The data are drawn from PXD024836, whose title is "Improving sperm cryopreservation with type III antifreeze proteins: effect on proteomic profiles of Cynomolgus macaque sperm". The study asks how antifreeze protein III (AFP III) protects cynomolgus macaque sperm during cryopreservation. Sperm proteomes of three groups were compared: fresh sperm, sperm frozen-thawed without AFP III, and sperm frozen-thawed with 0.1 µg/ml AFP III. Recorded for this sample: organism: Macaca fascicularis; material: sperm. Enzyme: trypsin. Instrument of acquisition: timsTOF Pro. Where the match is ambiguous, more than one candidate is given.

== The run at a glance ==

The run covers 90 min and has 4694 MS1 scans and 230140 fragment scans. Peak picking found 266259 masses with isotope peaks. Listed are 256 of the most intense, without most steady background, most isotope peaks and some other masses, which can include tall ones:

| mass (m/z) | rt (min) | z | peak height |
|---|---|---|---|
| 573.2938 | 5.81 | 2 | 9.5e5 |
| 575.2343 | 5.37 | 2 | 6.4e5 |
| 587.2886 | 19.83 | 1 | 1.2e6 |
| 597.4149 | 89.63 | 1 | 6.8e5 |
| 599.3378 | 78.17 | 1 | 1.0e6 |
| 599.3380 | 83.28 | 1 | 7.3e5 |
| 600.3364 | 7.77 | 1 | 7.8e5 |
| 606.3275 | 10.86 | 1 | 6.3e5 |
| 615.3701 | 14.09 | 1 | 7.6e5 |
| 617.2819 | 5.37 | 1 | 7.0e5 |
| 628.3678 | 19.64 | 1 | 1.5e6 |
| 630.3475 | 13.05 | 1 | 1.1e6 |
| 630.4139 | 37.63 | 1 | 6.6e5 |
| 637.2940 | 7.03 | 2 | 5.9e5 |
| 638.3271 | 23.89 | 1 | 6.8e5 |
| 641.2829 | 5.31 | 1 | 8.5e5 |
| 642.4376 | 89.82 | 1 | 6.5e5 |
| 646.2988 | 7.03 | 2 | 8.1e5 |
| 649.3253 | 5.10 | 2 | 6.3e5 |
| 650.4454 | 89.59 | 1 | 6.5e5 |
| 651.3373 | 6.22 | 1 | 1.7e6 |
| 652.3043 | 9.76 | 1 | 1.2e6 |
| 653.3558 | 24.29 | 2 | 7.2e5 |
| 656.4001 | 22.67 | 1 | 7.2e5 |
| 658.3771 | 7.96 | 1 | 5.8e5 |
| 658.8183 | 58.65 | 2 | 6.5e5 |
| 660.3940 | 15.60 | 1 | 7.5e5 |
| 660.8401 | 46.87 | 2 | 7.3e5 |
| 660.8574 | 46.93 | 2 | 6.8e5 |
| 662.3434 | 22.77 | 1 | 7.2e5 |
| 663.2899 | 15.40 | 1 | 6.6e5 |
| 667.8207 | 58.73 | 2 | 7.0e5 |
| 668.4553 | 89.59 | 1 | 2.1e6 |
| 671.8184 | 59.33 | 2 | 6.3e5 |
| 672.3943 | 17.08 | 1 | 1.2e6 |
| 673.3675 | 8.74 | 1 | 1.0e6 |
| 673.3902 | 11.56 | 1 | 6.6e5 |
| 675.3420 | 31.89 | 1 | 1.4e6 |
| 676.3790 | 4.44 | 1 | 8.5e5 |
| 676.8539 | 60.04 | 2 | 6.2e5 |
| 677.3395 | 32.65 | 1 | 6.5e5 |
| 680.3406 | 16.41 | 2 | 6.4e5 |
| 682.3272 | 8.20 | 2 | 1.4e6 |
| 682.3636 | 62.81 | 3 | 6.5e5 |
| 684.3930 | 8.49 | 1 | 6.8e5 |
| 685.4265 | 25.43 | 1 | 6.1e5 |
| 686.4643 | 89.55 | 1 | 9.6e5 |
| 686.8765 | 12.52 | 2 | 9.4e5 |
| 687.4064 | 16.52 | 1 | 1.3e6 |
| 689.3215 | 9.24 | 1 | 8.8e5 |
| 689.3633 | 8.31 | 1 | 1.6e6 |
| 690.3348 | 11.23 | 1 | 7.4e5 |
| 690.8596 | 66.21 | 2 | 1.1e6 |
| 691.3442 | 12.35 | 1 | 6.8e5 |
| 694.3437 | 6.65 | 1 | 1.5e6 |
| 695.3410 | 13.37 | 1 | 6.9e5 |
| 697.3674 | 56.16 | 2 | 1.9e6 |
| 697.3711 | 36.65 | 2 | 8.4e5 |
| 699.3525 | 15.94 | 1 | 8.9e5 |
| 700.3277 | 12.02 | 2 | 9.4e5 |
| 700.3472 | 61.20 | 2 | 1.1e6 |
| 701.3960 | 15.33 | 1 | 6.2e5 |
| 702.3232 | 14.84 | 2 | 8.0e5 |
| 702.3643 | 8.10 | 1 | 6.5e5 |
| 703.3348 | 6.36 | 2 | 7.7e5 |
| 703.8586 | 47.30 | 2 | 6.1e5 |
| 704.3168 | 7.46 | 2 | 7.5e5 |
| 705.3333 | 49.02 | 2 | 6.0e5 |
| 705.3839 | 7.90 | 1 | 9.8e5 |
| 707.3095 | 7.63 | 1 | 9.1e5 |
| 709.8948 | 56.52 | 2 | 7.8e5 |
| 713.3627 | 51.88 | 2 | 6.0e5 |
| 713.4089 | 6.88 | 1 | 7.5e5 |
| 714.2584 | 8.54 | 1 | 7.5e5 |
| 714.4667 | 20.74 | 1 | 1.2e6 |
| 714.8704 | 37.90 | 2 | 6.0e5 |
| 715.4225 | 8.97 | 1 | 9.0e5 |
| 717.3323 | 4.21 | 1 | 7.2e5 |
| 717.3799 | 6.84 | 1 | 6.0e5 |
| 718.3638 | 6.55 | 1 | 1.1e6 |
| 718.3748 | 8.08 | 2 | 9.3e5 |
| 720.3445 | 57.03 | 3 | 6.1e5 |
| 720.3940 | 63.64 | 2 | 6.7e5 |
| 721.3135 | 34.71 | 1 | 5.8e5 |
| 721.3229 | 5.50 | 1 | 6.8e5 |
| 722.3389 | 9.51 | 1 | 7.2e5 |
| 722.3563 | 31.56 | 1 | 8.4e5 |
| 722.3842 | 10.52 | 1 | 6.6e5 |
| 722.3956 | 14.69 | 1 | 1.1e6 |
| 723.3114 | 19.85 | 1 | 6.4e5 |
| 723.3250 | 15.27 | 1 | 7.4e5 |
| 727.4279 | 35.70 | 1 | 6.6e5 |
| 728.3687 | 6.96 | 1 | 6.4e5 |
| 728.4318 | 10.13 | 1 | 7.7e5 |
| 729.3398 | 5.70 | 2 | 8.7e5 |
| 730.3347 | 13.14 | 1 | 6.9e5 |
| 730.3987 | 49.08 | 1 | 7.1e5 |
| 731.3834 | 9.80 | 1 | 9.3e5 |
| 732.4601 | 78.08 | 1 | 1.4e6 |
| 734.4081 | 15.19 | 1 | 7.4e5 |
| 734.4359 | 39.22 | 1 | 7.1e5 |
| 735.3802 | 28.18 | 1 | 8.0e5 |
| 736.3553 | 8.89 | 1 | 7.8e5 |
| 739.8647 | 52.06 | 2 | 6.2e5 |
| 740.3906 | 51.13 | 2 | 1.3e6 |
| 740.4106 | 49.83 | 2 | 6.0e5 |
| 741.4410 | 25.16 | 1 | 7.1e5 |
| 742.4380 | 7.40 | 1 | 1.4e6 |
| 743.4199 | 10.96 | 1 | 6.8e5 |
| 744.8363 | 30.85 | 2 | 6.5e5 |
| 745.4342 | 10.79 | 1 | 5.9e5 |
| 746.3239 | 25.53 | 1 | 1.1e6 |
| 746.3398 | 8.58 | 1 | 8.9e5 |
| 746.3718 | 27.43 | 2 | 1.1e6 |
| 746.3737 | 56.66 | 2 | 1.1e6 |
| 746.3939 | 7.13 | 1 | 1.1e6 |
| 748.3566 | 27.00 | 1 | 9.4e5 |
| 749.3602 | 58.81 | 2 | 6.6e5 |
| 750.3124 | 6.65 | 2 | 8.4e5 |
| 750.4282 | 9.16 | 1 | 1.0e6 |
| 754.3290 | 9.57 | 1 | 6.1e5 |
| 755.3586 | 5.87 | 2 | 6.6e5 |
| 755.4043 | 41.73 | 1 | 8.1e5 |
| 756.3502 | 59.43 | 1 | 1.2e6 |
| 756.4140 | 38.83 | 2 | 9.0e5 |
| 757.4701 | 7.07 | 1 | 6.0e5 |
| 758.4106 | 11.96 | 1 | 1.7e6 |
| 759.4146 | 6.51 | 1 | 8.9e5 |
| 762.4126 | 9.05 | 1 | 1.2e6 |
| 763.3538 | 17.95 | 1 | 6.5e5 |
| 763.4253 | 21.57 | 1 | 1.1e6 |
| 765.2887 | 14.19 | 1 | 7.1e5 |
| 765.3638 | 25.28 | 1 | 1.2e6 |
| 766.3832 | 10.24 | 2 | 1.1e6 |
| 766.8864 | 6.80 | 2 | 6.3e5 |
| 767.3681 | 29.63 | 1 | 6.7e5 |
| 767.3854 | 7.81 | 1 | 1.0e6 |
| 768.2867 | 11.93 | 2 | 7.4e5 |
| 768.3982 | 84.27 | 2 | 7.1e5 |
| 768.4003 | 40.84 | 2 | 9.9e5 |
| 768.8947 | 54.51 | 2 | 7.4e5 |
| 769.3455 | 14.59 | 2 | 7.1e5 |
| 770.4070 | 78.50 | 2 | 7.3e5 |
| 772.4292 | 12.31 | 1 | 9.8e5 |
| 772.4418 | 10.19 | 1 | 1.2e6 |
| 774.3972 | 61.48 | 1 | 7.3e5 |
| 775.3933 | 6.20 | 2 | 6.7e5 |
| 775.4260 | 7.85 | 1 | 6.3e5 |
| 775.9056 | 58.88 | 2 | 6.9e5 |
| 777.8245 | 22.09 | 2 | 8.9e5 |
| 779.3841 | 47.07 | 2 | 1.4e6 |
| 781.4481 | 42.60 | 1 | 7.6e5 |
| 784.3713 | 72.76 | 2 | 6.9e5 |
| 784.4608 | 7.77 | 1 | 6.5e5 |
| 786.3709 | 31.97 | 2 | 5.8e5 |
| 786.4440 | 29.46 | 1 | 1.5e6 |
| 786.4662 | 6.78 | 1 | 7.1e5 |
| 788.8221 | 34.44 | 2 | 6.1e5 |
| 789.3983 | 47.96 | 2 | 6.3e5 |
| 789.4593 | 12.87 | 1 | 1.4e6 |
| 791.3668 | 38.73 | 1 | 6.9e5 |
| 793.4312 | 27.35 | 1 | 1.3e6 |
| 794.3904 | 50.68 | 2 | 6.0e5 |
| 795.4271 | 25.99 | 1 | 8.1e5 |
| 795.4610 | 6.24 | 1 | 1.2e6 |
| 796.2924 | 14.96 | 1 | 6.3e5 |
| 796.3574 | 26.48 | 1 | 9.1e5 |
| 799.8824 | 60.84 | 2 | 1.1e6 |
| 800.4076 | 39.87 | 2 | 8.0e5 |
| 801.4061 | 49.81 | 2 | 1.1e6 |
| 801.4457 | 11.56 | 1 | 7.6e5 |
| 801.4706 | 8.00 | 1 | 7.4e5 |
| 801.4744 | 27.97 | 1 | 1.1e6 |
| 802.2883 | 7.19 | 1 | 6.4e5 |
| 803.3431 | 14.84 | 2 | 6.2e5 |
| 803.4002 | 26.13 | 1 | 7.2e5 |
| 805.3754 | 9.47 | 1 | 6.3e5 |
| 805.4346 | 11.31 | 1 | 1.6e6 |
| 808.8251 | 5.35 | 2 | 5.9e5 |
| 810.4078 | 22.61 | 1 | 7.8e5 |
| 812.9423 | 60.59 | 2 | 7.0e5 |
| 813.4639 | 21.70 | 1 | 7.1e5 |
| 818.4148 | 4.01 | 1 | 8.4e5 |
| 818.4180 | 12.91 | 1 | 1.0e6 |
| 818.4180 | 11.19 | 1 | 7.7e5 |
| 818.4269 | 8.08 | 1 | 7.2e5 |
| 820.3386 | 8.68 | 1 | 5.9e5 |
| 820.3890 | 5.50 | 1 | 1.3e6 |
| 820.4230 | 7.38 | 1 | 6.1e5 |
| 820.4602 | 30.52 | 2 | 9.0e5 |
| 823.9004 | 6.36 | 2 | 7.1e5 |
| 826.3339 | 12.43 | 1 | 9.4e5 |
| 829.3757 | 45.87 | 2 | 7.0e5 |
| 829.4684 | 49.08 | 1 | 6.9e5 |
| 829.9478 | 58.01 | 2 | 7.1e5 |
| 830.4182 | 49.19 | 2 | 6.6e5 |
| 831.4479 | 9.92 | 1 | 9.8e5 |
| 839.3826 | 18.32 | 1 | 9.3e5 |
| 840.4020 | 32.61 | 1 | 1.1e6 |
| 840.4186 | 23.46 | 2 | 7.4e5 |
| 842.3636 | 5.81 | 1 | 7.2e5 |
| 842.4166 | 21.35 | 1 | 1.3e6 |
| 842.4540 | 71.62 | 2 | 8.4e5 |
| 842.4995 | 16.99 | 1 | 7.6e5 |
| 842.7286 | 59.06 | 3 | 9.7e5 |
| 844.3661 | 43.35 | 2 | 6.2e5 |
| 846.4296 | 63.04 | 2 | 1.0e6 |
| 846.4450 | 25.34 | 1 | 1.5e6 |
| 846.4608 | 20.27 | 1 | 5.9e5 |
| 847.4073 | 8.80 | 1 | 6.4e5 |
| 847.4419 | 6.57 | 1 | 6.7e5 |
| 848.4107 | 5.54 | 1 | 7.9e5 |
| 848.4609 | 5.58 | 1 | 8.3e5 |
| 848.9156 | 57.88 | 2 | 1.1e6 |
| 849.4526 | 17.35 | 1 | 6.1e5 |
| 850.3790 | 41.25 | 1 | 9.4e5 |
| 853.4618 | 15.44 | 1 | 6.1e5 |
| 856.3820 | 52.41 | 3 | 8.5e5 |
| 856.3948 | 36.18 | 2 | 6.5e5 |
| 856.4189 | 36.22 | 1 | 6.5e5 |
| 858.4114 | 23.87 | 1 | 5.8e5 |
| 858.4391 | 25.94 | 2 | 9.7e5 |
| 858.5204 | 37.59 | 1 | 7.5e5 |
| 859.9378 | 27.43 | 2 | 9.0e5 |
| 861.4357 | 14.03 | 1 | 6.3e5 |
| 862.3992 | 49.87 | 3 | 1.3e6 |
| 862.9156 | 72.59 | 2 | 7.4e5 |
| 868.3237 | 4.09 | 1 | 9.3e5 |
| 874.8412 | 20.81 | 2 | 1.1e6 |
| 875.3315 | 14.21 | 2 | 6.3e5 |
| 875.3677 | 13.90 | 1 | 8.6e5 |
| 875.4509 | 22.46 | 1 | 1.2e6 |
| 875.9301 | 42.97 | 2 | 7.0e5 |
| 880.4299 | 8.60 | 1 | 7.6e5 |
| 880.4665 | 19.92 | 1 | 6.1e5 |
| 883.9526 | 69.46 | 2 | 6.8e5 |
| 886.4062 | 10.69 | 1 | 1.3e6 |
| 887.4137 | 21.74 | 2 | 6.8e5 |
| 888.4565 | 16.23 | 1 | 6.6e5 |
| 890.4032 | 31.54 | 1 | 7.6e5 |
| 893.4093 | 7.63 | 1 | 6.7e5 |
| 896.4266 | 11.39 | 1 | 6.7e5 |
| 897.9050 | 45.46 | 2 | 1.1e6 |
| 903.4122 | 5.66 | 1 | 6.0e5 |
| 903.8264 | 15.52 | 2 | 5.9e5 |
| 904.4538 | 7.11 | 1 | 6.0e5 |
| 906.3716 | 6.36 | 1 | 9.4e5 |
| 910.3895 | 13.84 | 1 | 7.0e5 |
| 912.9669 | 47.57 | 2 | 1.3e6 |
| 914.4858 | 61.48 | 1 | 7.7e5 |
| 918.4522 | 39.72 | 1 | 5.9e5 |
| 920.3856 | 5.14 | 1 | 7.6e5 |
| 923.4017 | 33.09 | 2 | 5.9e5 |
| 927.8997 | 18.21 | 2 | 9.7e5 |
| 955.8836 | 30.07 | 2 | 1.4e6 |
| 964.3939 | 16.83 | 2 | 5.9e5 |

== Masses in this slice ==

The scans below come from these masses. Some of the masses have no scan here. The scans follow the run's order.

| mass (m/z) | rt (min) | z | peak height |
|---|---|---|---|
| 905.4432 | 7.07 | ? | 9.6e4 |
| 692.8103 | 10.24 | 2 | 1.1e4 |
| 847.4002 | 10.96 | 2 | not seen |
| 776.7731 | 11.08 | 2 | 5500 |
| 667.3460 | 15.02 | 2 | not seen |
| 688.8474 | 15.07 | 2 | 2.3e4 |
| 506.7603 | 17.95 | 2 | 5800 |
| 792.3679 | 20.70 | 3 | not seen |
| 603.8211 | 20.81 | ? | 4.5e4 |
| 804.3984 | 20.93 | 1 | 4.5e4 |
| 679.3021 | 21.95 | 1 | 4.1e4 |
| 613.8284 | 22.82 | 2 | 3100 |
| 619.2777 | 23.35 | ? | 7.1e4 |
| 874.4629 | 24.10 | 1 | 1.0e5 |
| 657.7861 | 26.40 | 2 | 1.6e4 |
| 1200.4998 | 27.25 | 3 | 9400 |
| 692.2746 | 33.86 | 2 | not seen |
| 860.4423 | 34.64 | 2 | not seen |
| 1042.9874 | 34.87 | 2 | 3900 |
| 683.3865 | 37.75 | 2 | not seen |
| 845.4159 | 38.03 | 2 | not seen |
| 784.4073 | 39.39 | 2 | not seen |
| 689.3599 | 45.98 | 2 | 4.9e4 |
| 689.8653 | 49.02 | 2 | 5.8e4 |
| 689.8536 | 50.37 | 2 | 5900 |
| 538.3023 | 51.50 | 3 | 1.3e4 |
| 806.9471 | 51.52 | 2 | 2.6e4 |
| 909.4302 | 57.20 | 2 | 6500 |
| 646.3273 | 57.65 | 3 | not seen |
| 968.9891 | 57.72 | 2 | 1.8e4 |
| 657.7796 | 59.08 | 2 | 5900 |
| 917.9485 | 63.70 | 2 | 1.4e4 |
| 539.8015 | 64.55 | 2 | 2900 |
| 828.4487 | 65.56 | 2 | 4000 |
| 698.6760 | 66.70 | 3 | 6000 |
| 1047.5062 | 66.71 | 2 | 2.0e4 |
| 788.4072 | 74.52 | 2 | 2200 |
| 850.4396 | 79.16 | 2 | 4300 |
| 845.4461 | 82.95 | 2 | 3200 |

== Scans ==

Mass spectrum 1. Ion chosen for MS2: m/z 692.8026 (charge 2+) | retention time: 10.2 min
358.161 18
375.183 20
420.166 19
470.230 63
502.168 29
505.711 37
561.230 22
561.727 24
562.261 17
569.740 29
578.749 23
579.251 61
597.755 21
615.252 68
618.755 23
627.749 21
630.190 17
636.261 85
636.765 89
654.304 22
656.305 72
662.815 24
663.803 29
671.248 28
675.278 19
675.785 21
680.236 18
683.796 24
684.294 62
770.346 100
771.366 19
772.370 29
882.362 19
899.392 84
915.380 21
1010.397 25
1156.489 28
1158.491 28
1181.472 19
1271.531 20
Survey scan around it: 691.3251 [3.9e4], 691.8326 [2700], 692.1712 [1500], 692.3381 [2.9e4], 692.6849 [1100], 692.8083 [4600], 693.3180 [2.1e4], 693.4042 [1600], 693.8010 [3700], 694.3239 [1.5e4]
Peptide: IDEQENWHEGK (secure, 99%)
Ions assigned: 770.346 y6 | 636.765 y10^2 isotope | 636.261 y10^2 | 899.392 y7 | 656.305 y5 | 615.252 b5 | 470.230 y4 | 684.294 p-NH3^2 | 505.711 y8-NH3^2 | 569.740 y9-H2O^2 | 1156.489 y9 | 683.796 p-H2O^2 | 578.749 y9^2 | 627.749 y10-NH3^2 | 915.380 b7 | 1271.531 y10 | 882.362 y7-NH3 | 1181.472 b9 | 358.161 b3

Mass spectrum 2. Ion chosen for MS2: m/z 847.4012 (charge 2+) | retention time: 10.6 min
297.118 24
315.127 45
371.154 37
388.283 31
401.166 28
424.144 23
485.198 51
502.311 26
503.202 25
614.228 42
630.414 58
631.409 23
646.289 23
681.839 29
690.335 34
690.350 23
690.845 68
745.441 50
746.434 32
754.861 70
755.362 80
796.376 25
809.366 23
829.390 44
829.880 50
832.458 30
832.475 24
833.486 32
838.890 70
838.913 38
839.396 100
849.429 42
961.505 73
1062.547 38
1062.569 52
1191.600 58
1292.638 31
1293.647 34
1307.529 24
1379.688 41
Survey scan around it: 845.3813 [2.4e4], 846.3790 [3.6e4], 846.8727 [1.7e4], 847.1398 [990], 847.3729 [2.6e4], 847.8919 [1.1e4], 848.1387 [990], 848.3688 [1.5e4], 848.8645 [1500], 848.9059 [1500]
Peptide: NAESTETESDLELKK (secure, 99%)
Ions assigned: 839.396 p-NH3^2 isotope | 755.362 y13^2 isotope | 961.505 y8 | 838.890 p-NH3^2 | 754.861 y13^2 | 1191.600 y10 | 630.414 y5 | 1062.569 y9 | 485.198 b5-H2O | 745.441 y6 | 315.127 b3 | 614.228 b6-H2O | 1379.688 y12 | 1293.647 y11 isotope | 388.283 y3 | 1292.638 y11 | 681.839 y12-NH3^2 | 503.202 b5 | 297.118 b3-H2O | 832.475 y7 | 690.350 y12^2

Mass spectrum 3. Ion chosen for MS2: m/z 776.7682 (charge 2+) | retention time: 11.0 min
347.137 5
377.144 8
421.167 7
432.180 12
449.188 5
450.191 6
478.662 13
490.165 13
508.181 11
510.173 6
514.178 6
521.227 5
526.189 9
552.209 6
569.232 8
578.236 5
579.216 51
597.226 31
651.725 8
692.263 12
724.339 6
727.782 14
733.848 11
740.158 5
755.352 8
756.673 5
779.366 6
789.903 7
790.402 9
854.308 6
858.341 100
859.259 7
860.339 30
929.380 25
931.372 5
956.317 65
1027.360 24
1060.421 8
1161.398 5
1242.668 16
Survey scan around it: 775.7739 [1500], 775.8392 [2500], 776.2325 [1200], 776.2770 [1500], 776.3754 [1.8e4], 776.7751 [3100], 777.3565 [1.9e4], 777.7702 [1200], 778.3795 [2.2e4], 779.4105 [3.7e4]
Peptide: SYGSMAPS[+79.9663]NENC[+57.0215]R (secure, 98%)
Ions assigned: 858.341 y7-H3PO4 | 956.317 y7 | 579.216 b6-H2O | 597.226 b6 | 929.380 y8-H3PO4 | 1027.360 y8 | 727.782 p-H3PO4^2 | 478.662 y7^2 | 692.263 y5 | 508.181 b5-H2O | 526.189 b5 | 651.725 y11^2 | 1060.421 y9-H3PO4 | 377.144 b4-H2O | 569.232 a6 | 859.259 y6 | 514.178 y8^2 | 449.188 y3

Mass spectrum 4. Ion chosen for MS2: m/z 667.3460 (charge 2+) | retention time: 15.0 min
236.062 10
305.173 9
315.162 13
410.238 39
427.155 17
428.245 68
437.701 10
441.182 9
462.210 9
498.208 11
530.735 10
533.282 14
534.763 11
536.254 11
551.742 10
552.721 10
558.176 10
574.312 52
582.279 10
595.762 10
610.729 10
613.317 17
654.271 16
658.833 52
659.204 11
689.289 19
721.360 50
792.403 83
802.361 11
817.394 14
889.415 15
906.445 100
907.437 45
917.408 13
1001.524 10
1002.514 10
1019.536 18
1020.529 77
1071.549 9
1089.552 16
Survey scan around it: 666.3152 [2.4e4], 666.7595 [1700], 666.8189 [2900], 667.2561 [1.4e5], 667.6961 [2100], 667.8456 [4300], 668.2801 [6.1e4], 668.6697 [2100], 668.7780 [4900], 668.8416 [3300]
Peptide: GEKINASTDSLAK (secure, 99%)
Ions assigned: 906.445 y9 | 792.403 y8 | 428.245 b4 | 574.312 y11^2 | 658.833 p-NH3^2 | 721.360 y7 | 410.238 b4-H2O | 1019.536 y10 | 613.317 b6 | 889.415 y9-NH3 | 533.282 y5 | 315.162 b3 | 1002.514 y10-NH3 | 1001.524 y10-H2O

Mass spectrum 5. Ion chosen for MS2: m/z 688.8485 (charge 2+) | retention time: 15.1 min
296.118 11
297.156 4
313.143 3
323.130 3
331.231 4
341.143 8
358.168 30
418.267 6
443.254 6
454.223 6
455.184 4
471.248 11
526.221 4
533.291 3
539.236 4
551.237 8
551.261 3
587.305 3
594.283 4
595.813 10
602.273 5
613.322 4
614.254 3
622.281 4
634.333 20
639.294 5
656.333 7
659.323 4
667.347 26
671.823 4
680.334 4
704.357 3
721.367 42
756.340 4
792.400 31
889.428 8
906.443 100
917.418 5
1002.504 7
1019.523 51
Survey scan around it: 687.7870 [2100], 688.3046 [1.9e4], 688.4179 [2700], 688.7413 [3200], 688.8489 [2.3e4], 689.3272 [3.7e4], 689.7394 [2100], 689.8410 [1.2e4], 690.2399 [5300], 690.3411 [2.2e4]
Against scan 4, the neutral mass is about 43.00 Da heavier. Shared peaks include that scan's y5, y7, y8, y9 and y10. Shifted by that mass, divided by the ion's charge: that scan's b3 to 358.168, b4 to 471.248, b6 to 656.333, y11^2 to 595.813.
Peptide: GEK[+43.0058]INASTDSLAK (probable, 90%)
Ions assigned: 906.443 y9 | 1019.523 y10 | 721.367 y7 | 792.400 y8 | 358.168 b3 | 634.333 y6 | 471.248 b4 | 595.813 y11^2 | 341.143 b3-NH3 | 889.428 y9-NH3 | 656.333 b6 | 1002.504 y10-NH3 | 454.223 b4-NH3 | 418.267 y4 | 443.254 a4 | 639.294 b6-NH3 | 680.334 p-NH3^2 | 331.231 y3 | 533.291 y5 | 587.305 y11-NH3^2

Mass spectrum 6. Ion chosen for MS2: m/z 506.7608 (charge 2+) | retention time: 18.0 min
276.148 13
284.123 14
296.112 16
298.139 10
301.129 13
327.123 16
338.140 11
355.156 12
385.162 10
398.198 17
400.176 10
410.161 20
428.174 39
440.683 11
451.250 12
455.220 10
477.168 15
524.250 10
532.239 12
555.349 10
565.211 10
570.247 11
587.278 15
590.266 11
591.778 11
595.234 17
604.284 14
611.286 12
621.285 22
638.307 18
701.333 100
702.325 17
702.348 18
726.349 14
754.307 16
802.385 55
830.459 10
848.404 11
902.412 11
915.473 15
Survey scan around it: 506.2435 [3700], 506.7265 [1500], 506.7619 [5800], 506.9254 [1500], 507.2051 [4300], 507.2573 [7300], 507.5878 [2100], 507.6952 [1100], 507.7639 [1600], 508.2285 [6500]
Peptide: PITPDNVEK (secure, 99%)
Ions assigned: 701.333 y6 | 802.385 y7 | 428.174 internal TPDN | 621.285 b6-NH3 | 638.307 b6 | 915.473 y8 | 604.284 y5 | 276.148 y2 | 848.404 b8-H2O

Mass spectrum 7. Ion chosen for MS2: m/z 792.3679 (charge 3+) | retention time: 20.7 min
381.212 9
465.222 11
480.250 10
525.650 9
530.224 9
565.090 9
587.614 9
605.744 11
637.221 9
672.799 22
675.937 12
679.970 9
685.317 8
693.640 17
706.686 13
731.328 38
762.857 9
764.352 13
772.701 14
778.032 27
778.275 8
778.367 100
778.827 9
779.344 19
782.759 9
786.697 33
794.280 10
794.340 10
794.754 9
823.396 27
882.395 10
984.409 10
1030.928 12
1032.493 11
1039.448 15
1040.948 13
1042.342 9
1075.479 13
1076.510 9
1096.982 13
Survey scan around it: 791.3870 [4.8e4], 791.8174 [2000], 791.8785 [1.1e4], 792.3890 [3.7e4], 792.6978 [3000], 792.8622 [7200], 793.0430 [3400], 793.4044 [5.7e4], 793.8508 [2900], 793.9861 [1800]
Peptide: ALLNNSHYYHMAHGK[+43.0058]DFASR (outside chance, 30%)
Ions assigned: 786.697 p-NH3^3 | 823.396 y7 | 672.799 b11^2 | 1039.448 y17^2 | 1030.928 y17-NH3^2 | 882.395 b15-NH3^2 | 480.250 y4 | 1076.510 b9

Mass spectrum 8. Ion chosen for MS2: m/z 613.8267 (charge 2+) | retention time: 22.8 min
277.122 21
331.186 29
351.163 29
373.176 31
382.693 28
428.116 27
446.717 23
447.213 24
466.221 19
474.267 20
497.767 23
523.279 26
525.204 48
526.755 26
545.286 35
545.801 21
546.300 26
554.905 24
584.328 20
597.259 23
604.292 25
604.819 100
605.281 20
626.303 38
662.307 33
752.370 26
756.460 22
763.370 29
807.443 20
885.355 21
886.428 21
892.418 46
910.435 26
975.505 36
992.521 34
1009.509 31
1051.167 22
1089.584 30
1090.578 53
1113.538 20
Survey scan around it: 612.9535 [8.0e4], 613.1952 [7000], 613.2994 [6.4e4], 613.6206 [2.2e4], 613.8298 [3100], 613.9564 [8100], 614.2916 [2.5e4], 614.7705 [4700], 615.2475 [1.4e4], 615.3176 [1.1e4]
Peptide: HPLANETFVAK (uncertain, 50%)
Ions assigned: 604.819 p-H2O^2 | 892.418 b8-H2O | 975.505 y9-NH3 | 1009.509 b9 | 1089.584 y10 | 763.370 b7 | 910.435 b8 | 447.213 b8-NH3^2 | 446.717 b8-H2O^2

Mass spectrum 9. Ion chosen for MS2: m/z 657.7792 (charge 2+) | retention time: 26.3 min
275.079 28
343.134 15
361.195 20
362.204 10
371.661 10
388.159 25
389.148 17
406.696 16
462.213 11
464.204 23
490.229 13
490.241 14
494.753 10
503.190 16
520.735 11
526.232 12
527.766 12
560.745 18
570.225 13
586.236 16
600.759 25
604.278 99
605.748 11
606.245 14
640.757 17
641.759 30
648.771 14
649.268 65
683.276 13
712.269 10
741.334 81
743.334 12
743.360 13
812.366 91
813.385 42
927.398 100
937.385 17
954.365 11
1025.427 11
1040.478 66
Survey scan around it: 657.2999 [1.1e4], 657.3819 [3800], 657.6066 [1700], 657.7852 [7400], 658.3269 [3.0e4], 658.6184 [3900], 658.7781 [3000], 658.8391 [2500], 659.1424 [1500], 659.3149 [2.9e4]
Peptide: NC[+57.0215]LDAHNEWR (secure, 99%)
Ions assigned: 927.398 y7 | 604.278 y4 | 812.366 y6 | 741.334 y5 | 1040.478 y8 | 649.268 p-NH3^2 | 275.079 b2 | 600.759 y9^2 | 388.159 b3 | 464.204 y7^2 | 361.195 y2 | 389.148 internal C[+57.0215]LD | 503.190 b4 | 406.696 y6^2 | 648.771 p-H2O^2 | 490.241 y3 | 954.365 b8 | 520.735 y8^2

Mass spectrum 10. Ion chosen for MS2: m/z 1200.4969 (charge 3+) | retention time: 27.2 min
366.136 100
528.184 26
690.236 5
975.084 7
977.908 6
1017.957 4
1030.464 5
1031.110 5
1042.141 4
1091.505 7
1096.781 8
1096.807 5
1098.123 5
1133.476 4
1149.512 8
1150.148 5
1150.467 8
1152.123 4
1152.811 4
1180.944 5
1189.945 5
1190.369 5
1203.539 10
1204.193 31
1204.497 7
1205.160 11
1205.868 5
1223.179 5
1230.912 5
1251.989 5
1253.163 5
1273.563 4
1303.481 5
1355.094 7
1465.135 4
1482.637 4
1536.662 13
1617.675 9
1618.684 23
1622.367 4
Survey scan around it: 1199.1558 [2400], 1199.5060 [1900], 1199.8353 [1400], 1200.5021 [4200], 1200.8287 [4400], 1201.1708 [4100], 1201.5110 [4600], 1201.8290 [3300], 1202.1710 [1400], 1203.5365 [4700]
Peptide: no confident match

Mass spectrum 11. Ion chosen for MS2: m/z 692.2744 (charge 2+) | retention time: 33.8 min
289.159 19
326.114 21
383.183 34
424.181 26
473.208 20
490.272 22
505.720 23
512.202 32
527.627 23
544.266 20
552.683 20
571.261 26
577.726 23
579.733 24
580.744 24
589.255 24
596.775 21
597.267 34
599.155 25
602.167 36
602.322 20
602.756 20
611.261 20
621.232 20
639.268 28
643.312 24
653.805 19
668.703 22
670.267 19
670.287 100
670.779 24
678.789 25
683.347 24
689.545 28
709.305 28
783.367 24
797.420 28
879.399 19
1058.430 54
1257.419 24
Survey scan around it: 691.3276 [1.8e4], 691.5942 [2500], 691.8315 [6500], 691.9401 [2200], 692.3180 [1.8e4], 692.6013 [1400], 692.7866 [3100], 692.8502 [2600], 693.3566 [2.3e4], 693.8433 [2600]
Peptide: HLSTC[+57.0215]ALC[+57.0215]DFC[+57.0215] (outside chance, 30%)
Ions assigned: 670.287 b6 | 1058.430 b9 | 383.183 b7-H2O^2 | 783.367 b7 | 326.114 y2

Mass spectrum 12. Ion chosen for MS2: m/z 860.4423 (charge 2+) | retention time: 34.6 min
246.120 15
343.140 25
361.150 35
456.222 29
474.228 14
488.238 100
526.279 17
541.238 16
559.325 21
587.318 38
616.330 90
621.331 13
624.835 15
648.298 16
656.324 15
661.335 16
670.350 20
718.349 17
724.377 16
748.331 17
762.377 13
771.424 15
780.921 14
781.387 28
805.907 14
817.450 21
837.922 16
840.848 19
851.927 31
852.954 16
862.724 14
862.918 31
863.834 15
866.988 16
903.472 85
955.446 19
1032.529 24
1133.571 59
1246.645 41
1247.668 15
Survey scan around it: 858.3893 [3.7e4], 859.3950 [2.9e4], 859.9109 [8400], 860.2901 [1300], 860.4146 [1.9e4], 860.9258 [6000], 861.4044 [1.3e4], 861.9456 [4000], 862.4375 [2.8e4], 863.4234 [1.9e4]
Peptide: C[+57.0215]ISLLTESSLKPTDR (secure, 99%)
Ions assigned: 488.238 y4 | 616.330 y5 | 903.472 y8 | 1133.571 y10 | 1246.645 y11 | 587.318 b5 | 361.150 b3 | 851.927 p-NH3^2 | 456.222 b4-H2O | 343.140 b3-H2O | 1032.529 y9 | 670.350 b6-H2O | 771.424 y14-H2O^2 | 246.120 a2 | 474.228 b4

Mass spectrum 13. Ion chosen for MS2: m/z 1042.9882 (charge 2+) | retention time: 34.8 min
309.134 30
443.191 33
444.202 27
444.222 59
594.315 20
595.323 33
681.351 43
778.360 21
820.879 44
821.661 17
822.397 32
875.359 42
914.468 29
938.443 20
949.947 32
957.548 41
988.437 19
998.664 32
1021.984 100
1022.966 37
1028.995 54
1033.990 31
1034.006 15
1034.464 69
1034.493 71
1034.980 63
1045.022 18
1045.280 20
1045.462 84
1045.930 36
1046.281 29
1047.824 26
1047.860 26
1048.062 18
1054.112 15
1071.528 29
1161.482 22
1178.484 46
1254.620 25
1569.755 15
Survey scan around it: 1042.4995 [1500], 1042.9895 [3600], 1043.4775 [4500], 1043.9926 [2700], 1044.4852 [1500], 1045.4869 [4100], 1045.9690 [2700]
Peptide: no peptide assigned

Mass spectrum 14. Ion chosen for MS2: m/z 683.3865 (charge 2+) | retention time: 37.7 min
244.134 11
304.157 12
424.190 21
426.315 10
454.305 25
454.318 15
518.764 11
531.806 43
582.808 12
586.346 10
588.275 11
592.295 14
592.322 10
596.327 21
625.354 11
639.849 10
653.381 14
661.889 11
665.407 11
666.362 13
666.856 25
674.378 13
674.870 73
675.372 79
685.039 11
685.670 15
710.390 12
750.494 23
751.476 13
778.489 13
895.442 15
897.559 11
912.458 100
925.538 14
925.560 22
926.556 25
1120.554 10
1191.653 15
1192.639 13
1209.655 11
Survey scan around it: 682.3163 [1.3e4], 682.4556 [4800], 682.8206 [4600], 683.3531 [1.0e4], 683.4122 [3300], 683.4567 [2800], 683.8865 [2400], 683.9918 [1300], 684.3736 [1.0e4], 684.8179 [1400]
Peptide: ALLRPNLFHER (secure, 99%)
Ions assigned: 912.458 y7 | 675.372 p-NH3^2 isotope | 674.870 p-NH3^2 | 531.806 b9^2 | 926.556 b8 isotope | 750.494 a7 | 925.560 b8 | 424.190 y3-NH3 | 596.327 b10^2 | 1191.653 b10 | 895.442 y7-NH3 | 454.318 b4 | 674.378 p-H2O^2 | 778.489 b7 | 304.157 y2 | 582.808 y9-NH3^2 | 665.407 b6 | 588.275 y4 | 897.559 a8 | 426.315 a4

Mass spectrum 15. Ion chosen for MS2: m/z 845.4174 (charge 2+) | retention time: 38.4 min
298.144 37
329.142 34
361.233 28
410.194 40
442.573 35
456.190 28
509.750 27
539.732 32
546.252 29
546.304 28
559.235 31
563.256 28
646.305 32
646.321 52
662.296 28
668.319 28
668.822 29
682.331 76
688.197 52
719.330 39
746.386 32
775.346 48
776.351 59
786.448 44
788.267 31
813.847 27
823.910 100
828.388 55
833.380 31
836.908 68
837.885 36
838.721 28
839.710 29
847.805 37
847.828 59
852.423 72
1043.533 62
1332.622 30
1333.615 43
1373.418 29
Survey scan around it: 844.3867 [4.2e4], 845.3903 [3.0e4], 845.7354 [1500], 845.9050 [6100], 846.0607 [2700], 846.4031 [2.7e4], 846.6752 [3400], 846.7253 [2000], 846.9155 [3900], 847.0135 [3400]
Peptide: not identified

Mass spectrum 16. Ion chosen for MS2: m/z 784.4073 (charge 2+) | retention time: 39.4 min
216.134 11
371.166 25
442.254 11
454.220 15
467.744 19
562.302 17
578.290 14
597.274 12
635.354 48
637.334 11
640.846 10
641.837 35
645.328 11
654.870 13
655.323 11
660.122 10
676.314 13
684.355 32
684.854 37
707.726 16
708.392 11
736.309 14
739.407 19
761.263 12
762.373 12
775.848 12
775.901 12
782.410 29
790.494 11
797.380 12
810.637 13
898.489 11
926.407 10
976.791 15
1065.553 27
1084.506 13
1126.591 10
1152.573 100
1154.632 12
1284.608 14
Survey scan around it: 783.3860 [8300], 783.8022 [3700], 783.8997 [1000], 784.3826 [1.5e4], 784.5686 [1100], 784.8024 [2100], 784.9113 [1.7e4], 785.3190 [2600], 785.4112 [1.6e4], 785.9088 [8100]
Peptide: SLSKPC[+57.0215]IFPSIYR (probable, 90%)
Ions assigned: 1152.573 y9 | 635.354 y5 | 684.854 y11^2 isotope | 684.355 y11^2 | 782.410 y6 | 775.901 p-NH3^2 | 655.323 b6-H2O | 640.846 y10^2

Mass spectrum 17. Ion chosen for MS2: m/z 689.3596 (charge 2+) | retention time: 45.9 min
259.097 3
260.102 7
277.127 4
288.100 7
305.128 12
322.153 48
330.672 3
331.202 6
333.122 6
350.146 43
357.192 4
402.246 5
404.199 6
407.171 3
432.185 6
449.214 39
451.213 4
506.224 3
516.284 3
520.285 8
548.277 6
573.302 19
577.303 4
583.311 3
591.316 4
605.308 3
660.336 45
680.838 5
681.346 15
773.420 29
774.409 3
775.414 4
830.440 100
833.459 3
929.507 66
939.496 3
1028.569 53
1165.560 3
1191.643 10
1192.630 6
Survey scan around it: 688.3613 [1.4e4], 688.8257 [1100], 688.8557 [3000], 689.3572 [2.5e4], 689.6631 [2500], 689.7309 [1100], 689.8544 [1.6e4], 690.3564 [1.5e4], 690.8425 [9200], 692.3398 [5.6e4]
Peptide: WYVVGLSGNAVGR (secure, 99%)
Ions assigned: 830.440 y9 | 929.507 y10 | 1028.569 y11 | 322.153 a2 | 660.336 y7 | 350.146 b2 | 449.214 b3 | 773.420 y8 | 573.302 y6 | 1191.643 y12 | 520.285 a4 | 548.277 b4 | 331.202 y3 | 402.246 y4 | 516.284 y5 | 330.672 y7^2 | 605.308 b5

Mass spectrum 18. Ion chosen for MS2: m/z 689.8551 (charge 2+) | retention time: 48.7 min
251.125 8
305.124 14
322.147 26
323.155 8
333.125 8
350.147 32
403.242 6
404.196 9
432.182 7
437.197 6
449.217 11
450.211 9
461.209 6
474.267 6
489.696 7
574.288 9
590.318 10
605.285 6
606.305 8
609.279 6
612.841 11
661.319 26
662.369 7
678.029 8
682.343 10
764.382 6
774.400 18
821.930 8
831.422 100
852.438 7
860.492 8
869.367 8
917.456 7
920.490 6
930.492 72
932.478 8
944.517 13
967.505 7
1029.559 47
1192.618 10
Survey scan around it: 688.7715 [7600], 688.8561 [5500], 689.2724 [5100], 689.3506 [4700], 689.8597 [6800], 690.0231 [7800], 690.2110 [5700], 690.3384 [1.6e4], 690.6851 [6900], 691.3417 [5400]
Against scan 17, this peptide measures about 0.99 Da heavier. Recurring here: that scan's b2 and b3. Shifted by that mass: that scan's y6 to 574.288, y7 to 661.319, y8 to 774.400, y9 to 831.422, y10 to 930.492.
Peptide: WYVVGLSGN[+0.9840]AVGR (probable, 85%)
Ions assigned: 831.422 y9 | 930.492 y10 | 1029.559 y11 | 350.147 b2 | 661.319 y7 | 322.147 a2 | 774.400 y8 | 449.217 b3 | 1192.618 y12 | 574.288 y6

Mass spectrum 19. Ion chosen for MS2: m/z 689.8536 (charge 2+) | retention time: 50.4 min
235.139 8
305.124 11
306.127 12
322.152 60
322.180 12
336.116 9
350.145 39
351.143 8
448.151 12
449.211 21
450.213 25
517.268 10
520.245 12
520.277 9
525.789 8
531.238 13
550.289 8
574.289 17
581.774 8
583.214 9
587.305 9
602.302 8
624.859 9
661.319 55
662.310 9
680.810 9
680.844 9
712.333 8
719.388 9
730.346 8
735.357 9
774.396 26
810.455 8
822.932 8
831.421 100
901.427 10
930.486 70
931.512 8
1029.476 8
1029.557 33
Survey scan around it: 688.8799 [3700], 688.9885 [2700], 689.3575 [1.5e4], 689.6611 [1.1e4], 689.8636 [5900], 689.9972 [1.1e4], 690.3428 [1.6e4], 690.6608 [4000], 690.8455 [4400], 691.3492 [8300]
Same precursor as scan 18, but 2 min later. The peaks in common include scan 18's b2, b3, y6, y7, y8, y9, y10 and y11.
Peptide: WYVVGLSGN[+0.9840]AVGR (probable, 90%)
Ions assigned: 831.421 y9 | 930.486 y10 | 322.152 a2 | 661.319 y7 | 350.145 b2 | 1029.557 y11 | 774.396 y8 | 449.211 b3 | 574.289 y6 | 517.268 y5 | 680.844 p-H2O^2

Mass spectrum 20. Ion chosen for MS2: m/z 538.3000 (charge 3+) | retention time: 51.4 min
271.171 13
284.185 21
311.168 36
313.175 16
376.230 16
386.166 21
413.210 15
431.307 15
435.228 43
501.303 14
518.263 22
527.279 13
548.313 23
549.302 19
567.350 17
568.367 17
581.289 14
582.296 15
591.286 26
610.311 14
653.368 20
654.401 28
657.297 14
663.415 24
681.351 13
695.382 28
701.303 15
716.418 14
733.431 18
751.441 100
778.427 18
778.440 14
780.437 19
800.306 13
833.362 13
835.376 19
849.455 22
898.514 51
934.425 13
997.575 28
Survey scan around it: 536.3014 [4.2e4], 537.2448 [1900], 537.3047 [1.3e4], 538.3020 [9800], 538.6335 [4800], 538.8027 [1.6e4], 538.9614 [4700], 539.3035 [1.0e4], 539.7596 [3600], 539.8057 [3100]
Peptide: TSQSLVVFPSHLLGK (probable, 90%)
Ions assigned: 751.441 y7 | 898.514 y8 | 654.401 y6 | 997.575 y9 | 284.185 y5^2 | 386.166 b4-H2O | 733.431 y7-H2O | 376.230 y7^2

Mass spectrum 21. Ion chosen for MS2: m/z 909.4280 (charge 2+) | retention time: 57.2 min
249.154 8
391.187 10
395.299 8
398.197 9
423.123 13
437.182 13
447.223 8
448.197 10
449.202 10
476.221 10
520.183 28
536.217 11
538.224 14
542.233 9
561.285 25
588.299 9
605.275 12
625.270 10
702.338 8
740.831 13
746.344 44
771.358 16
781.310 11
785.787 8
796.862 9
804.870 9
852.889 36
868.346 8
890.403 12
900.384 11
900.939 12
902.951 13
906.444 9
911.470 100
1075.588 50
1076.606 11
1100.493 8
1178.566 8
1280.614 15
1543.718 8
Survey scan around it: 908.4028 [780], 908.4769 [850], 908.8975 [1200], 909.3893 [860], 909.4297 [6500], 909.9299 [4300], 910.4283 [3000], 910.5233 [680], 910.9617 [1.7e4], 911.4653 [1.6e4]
Peptide: IYC[+57.0215]TGGELSYLLGEDK (secure, 99%)
Ions assigned: 852.889 y15^2 | 561.285 y5 | 771.358 y14^2 | 1280.614 y12 | 538.224 b4 | 437.182 b3 | 781.310 b7 | 391.187 y3 | 448.197 y4 | 906.444 y8-H2O | 249.154 a2

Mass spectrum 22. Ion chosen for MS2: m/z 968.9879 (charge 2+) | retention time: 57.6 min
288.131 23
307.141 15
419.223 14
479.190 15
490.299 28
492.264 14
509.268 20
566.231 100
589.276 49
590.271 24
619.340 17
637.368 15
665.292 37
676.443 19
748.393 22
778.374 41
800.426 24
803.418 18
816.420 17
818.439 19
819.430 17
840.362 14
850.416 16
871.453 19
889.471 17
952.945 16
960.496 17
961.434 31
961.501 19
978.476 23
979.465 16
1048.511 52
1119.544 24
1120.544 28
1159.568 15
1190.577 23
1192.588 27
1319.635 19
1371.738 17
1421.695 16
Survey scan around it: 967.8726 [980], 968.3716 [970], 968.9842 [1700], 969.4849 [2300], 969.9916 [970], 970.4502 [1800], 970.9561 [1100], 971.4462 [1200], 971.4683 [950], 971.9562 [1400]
Peptide: GTFLVTQAAAQALVSSGC[+57.0215]R (secure, 99%)
Ions assigned: 566.231 y5 | 1048.511 y10 | 778.374 y7 | 665.292 y6 | 1120.544 y11 isotope | 1119.544 y11 | 800.426 b8-H2O | 1190.577 y12 | 288.131 b3-H2O | 818.439 b8 | 871.453 b9-H2O | 961.501 b10 isotope | 1371.738 b14 | 889.471 b9 | 619.340 b6 | 816.420 y16^2 | 960.496 b10 | 479.190 y4 | 419.223 b4

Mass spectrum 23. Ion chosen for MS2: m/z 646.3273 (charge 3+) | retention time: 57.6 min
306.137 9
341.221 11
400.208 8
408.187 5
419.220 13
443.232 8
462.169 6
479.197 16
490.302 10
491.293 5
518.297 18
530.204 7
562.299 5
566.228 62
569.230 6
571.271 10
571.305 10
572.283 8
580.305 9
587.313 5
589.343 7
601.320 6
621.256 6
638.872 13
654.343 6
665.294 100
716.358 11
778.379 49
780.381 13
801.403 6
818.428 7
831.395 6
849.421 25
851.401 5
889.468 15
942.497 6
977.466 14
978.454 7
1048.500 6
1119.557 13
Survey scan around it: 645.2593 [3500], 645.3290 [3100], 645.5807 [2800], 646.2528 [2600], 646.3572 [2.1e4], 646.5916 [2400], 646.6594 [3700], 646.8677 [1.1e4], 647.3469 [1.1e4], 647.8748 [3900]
The same neutral mass as scan 22, in a different charge state and at about the same time. Recurring here: that scan's b8, b9, y4, y5, y6, y7, y10 and y11.
Peptide: GTFLVTQAAAQALVSSGC[+57.0215]R (secure, 99%)
Ions assigned: 665.294 y6 | 566.228 y5 | 778.379 y7 | 849.421 y8 | 518.297 b5 | 479.197 y4 | 889.468 b9 | 977.466 y9 | 419.220 b4 | 1119.557 y11 | 306.137 b3 | 818.428 b8 | 601.320 b6-H2O | 801.403 b8-NH3 | 462.169 y4-NH3 | 1048.500 y10 | 831.395 y8-H2O | 942.497 b10-H2O

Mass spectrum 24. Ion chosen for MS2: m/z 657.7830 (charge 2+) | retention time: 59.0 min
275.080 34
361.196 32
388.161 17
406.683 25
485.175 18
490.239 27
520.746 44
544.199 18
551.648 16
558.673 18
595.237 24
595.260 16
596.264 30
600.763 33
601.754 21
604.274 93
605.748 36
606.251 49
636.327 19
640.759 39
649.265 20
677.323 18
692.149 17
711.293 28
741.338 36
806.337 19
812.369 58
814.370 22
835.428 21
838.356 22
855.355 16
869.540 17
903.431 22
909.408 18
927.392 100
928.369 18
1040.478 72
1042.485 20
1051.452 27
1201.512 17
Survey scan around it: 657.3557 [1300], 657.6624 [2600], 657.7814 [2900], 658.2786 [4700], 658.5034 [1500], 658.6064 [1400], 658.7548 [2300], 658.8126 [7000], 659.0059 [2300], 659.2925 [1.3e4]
The same precursor as scan 9, but 33 min later. Recurring here: that scan's y3, y4, y5, y6, y7, y8, y8^2 and y9^2.
Peptide: NC[+57.0215]LDAHNEWR (secure, 99%)
Ions assigned: 927.392 y7 | 604.274 y4 | 1040.478 y8 | 812.369 y6 | 520.746 y8^2 | 741.338 y5 | 275.080 b2 | 600.763 y9^2 | 361.196 y2 | 711.293 b6 | 490.239 y3 | 406.683 y6^2 | 649.265 p-NH3^2 | 909.408 y7-H2O | 485.175 b4-H2O | 388.161 b3

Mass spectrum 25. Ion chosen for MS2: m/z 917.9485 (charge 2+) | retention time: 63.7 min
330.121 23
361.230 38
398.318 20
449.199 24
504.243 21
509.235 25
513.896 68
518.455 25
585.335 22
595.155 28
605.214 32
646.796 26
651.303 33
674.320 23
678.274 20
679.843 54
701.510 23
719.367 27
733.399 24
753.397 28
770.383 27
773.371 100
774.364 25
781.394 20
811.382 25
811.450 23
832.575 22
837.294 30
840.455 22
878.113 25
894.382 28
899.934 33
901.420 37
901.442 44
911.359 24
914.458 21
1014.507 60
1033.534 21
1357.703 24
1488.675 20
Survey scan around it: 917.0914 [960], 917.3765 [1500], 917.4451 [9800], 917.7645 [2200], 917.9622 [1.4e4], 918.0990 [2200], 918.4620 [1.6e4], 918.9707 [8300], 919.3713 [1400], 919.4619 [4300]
Peptide: DVDFPVFLQPTNANEK picked at isotope +1 (favoured, 75%)
Ions assigned: 773.371 y7 | 1014.507 y9 | 901.442 y8 | 1357.703 y12

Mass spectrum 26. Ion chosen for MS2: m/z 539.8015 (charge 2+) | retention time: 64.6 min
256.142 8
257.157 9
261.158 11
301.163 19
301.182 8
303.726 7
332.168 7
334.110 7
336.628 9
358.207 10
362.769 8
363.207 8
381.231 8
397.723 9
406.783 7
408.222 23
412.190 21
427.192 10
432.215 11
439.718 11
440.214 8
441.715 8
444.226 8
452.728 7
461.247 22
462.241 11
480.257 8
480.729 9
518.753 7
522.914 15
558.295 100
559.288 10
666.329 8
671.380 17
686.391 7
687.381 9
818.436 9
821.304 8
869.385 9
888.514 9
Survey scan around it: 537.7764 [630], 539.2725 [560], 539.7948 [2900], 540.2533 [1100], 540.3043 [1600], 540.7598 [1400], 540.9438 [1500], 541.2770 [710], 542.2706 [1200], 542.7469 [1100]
Peptide: IFFLPWQK (probable, 95%)
Ions assigned: 558.295 y4 | 408.222 b3 | 461.247 y3 | 671.380 y5 | 261.158 b2 | 358.207 internal FLP | 257.157 y2-H2O | 818.436 y6 | 444.226 y3-NH3

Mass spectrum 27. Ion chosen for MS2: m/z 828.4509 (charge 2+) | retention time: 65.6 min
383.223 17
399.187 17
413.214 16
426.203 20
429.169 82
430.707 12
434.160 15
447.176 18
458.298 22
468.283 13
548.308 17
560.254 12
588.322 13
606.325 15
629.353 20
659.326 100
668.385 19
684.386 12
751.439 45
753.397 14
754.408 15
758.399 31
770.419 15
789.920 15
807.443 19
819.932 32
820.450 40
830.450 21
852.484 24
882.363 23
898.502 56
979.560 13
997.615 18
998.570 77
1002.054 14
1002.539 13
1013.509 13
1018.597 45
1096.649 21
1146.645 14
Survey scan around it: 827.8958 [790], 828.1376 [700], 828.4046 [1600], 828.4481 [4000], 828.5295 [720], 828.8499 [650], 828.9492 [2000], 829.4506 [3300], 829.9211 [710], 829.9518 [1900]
Peptide: [+43.0058]-TSQSLVVFPSHLLGK (outside chance, 35%)
Ions assigned: 659.326 b6 | 429.169 b4-H2O | 898.502 y8 | 751.439 y7 | 819.932 p-NH3^2 | 758.399 b7 | 1096.649 y10 | 447.176 b4 | 1002.539 b9 | 979.560 y9-H2O | 560.254 b5

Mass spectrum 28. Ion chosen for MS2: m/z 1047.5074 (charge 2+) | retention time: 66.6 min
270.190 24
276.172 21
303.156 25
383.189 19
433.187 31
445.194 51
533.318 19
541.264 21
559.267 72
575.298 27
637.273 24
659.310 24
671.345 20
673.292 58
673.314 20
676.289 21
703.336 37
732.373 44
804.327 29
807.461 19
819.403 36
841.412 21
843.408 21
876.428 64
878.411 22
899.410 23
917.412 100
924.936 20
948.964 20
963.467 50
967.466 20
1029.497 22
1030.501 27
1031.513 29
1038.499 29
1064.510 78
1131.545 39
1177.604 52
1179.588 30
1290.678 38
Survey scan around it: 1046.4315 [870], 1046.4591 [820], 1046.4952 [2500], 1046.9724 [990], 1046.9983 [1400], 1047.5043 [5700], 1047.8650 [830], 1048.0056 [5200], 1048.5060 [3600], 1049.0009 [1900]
Peptide: SLEDIDMLLTSGSAEGSLQK (probable, 90%)
Ions assigned: 917.412 b8 | 1064.510 y11 | 876.428 y9 | 1177.604 y12 | 445.194 b4 | 963.467 y10 | 732.373 y7 | 1131.545 b10 | 1290.678 y13 | 819.403 y8 | 804.327 b7 | 1031.513 b9 isotope | 1038.499 p-H2O^2 | 1030.501 b9 | 899.410 b8-H2O | 673.314 b6

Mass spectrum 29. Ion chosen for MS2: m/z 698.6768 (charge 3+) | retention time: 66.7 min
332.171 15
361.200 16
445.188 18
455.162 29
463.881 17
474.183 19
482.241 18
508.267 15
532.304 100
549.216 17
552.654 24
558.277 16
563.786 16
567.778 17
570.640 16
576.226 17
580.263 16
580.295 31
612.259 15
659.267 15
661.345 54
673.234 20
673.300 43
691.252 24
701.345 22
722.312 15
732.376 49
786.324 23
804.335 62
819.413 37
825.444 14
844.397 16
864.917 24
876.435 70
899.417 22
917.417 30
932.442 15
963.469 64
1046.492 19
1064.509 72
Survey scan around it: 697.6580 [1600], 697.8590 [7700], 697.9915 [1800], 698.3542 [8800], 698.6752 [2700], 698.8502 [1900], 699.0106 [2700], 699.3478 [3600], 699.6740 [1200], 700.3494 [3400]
Same neutral mass as scan 28, at another charge and at about the same time. Recurring here: that scan's b6, b7, b8, y7, y8, y9, y10 and y11.
Peptide: SLEDIDMLLTSGSAEGSLQK (secure, 99%)
Ions assigned: 532.304 y5 | 1064.509 y11 | 876.435 y9 | 963.469 y10 | 804.335 b7 | 661.345 y6 | 732.376 y7 | 673.300 b6 | 819.413 y8 | 580.295 y12-H2O^2 | 917.417 b8 | 786.324 b7-H2O | 899.417 b8-H2O | 1046.492 y11-H2O | 482.241 y10^2 | 445.188 b4 | 558.277 b5

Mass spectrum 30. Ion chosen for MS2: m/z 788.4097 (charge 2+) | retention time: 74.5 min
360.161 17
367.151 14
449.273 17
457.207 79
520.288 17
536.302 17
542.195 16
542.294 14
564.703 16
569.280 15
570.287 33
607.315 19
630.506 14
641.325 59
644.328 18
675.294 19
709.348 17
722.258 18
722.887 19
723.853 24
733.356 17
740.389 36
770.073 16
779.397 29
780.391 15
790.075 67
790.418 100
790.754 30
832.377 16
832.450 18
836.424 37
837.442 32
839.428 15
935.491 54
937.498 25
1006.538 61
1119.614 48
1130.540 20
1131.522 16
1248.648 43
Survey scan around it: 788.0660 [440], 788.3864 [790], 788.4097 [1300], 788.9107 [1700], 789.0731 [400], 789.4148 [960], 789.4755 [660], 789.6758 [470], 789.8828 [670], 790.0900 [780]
Peptide: MPVEIAVGEFGLWK (secure, 99%)
Ions assigned: 457.207 b4 | 1006.538 y9 | 641.325 b6 | 935.491 y8 | 1119.614 y10 | 1248.648 y11 | 836.424 y7 | 740.389 b7 | 570.287 b5 | 779.397 y6 | 1130.540 b11 | 722.887 y13^2 | 542.294 a5

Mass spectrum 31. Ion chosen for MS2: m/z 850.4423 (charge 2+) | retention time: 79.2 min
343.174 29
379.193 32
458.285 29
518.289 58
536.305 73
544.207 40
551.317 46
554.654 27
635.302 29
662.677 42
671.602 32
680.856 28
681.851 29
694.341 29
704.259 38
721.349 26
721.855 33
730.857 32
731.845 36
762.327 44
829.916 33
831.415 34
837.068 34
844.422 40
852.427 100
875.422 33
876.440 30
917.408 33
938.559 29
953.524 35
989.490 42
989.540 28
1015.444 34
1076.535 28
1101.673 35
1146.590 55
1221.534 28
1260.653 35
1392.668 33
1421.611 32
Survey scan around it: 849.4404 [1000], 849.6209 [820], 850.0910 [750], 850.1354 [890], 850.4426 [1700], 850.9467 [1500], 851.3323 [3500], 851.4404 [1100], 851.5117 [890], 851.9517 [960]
Peptide: EPLTLASLLEEMPTR (probable, 90%)
Ions assigned: 536.305 b5-H2O | 1146.590 y10 | 875.422 y7 | 938.559 b9 | 680.856 y12^2

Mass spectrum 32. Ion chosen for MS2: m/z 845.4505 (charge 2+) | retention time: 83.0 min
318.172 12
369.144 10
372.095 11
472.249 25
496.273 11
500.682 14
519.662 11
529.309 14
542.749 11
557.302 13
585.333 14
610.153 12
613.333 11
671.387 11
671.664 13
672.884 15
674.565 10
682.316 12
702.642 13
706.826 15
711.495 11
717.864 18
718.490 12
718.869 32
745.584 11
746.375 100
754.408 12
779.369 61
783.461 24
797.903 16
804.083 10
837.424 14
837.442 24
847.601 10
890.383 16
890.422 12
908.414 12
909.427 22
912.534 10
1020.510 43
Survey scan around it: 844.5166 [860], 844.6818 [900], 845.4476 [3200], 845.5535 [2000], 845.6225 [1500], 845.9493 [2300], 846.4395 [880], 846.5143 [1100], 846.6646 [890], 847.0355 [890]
Peptide: VVGPFGLLQPFADAMK (probable, 90%)
Ions assigned: 746.375 y14^2 | 779.369 y7 | 1020.510 y9 | 783.461 b8 | 717.864 y13^2 | 890.383 y8-NH3 | 529.309 a6 | 557.302 b6 | 682.316 y6

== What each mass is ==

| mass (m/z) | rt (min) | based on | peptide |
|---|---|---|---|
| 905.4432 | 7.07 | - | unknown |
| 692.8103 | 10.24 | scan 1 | IDEQENWHEGK |
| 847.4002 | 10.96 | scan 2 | NAESTETESDLELKK |
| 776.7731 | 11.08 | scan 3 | SYGSMAPS[+79.9663]NENC[+57.0215]R |
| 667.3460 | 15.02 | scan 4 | GEKINASTDSLAK |
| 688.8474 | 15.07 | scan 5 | GEK[+43.0058]INASTDSLAK |
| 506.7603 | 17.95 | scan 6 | PITPDNVEK |
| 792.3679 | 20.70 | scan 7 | ALLNNSHYYHMAHGK[+43.0058]DFASR (only a guess) |
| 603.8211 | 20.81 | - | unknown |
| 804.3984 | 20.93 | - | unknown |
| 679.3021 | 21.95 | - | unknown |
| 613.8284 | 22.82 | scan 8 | HPLANETFVAK (only a guess) |
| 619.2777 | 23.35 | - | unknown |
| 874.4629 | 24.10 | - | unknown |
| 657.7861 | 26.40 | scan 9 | NC[+57.0215]LDAHNEWR |
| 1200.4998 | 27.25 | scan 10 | unknown |
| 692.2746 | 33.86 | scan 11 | HLSTC[+57.0215]ALC[+57.0215]DFC[+57.0215] (only a guess) |
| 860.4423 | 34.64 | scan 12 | C[+57.0215]ISLLTESSLKPTDR |
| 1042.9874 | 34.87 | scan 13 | unknown |
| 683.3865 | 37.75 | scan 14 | ALLRPNLFHER |
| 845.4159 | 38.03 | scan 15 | unknown |
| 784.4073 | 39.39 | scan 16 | SLSKPC[+57.0215]IFPSIYR |
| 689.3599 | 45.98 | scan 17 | WYVVGLSGNAVGR |
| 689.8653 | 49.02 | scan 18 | WYVVGLSGN[+0.9840]AVGR |
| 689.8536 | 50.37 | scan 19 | WYVVGLSGN[+0.9840]AVGR |
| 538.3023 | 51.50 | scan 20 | TSQSLVVFPSHLLGK |
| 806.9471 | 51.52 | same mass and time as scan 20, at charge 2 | TSQSLVVFPSHLLGK |
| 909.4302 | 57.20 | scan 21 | IYC[+57.0215]TGGELSYLLGEDK |
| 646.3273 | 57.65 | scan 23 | GTFLVTQAAAQALVSSGC[+57.0215]R |
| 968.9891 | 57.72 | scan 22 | GTFLVTQAAAQALVSSGC[+57.0215]R |
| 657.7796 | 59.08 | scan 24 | NC[+57.0215]LDAHNEWR |
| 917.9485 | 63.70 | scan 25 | DVDFPVFLQPTNANEK picked at isotope +1 (uncertain) |
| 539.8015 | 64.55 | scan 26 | IFFLPWQK |
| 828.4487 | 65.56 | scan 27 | [+43.0058]-TSQSLVVFPSHLLGK (only a guess) |
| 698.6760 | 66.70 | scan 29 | SLEDIDMLLTSGSAEGSLQK |
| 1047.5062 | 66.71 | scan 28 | SLEDIDMLLTSGSAEGSLQK |
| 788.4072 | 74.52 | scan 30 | MPVEIAVGEFGLWK |
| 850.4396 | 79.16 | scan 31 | EPLTLASLLEEMPTR |
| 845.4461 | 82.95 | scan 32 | VVGPFGLLQPFADAMK |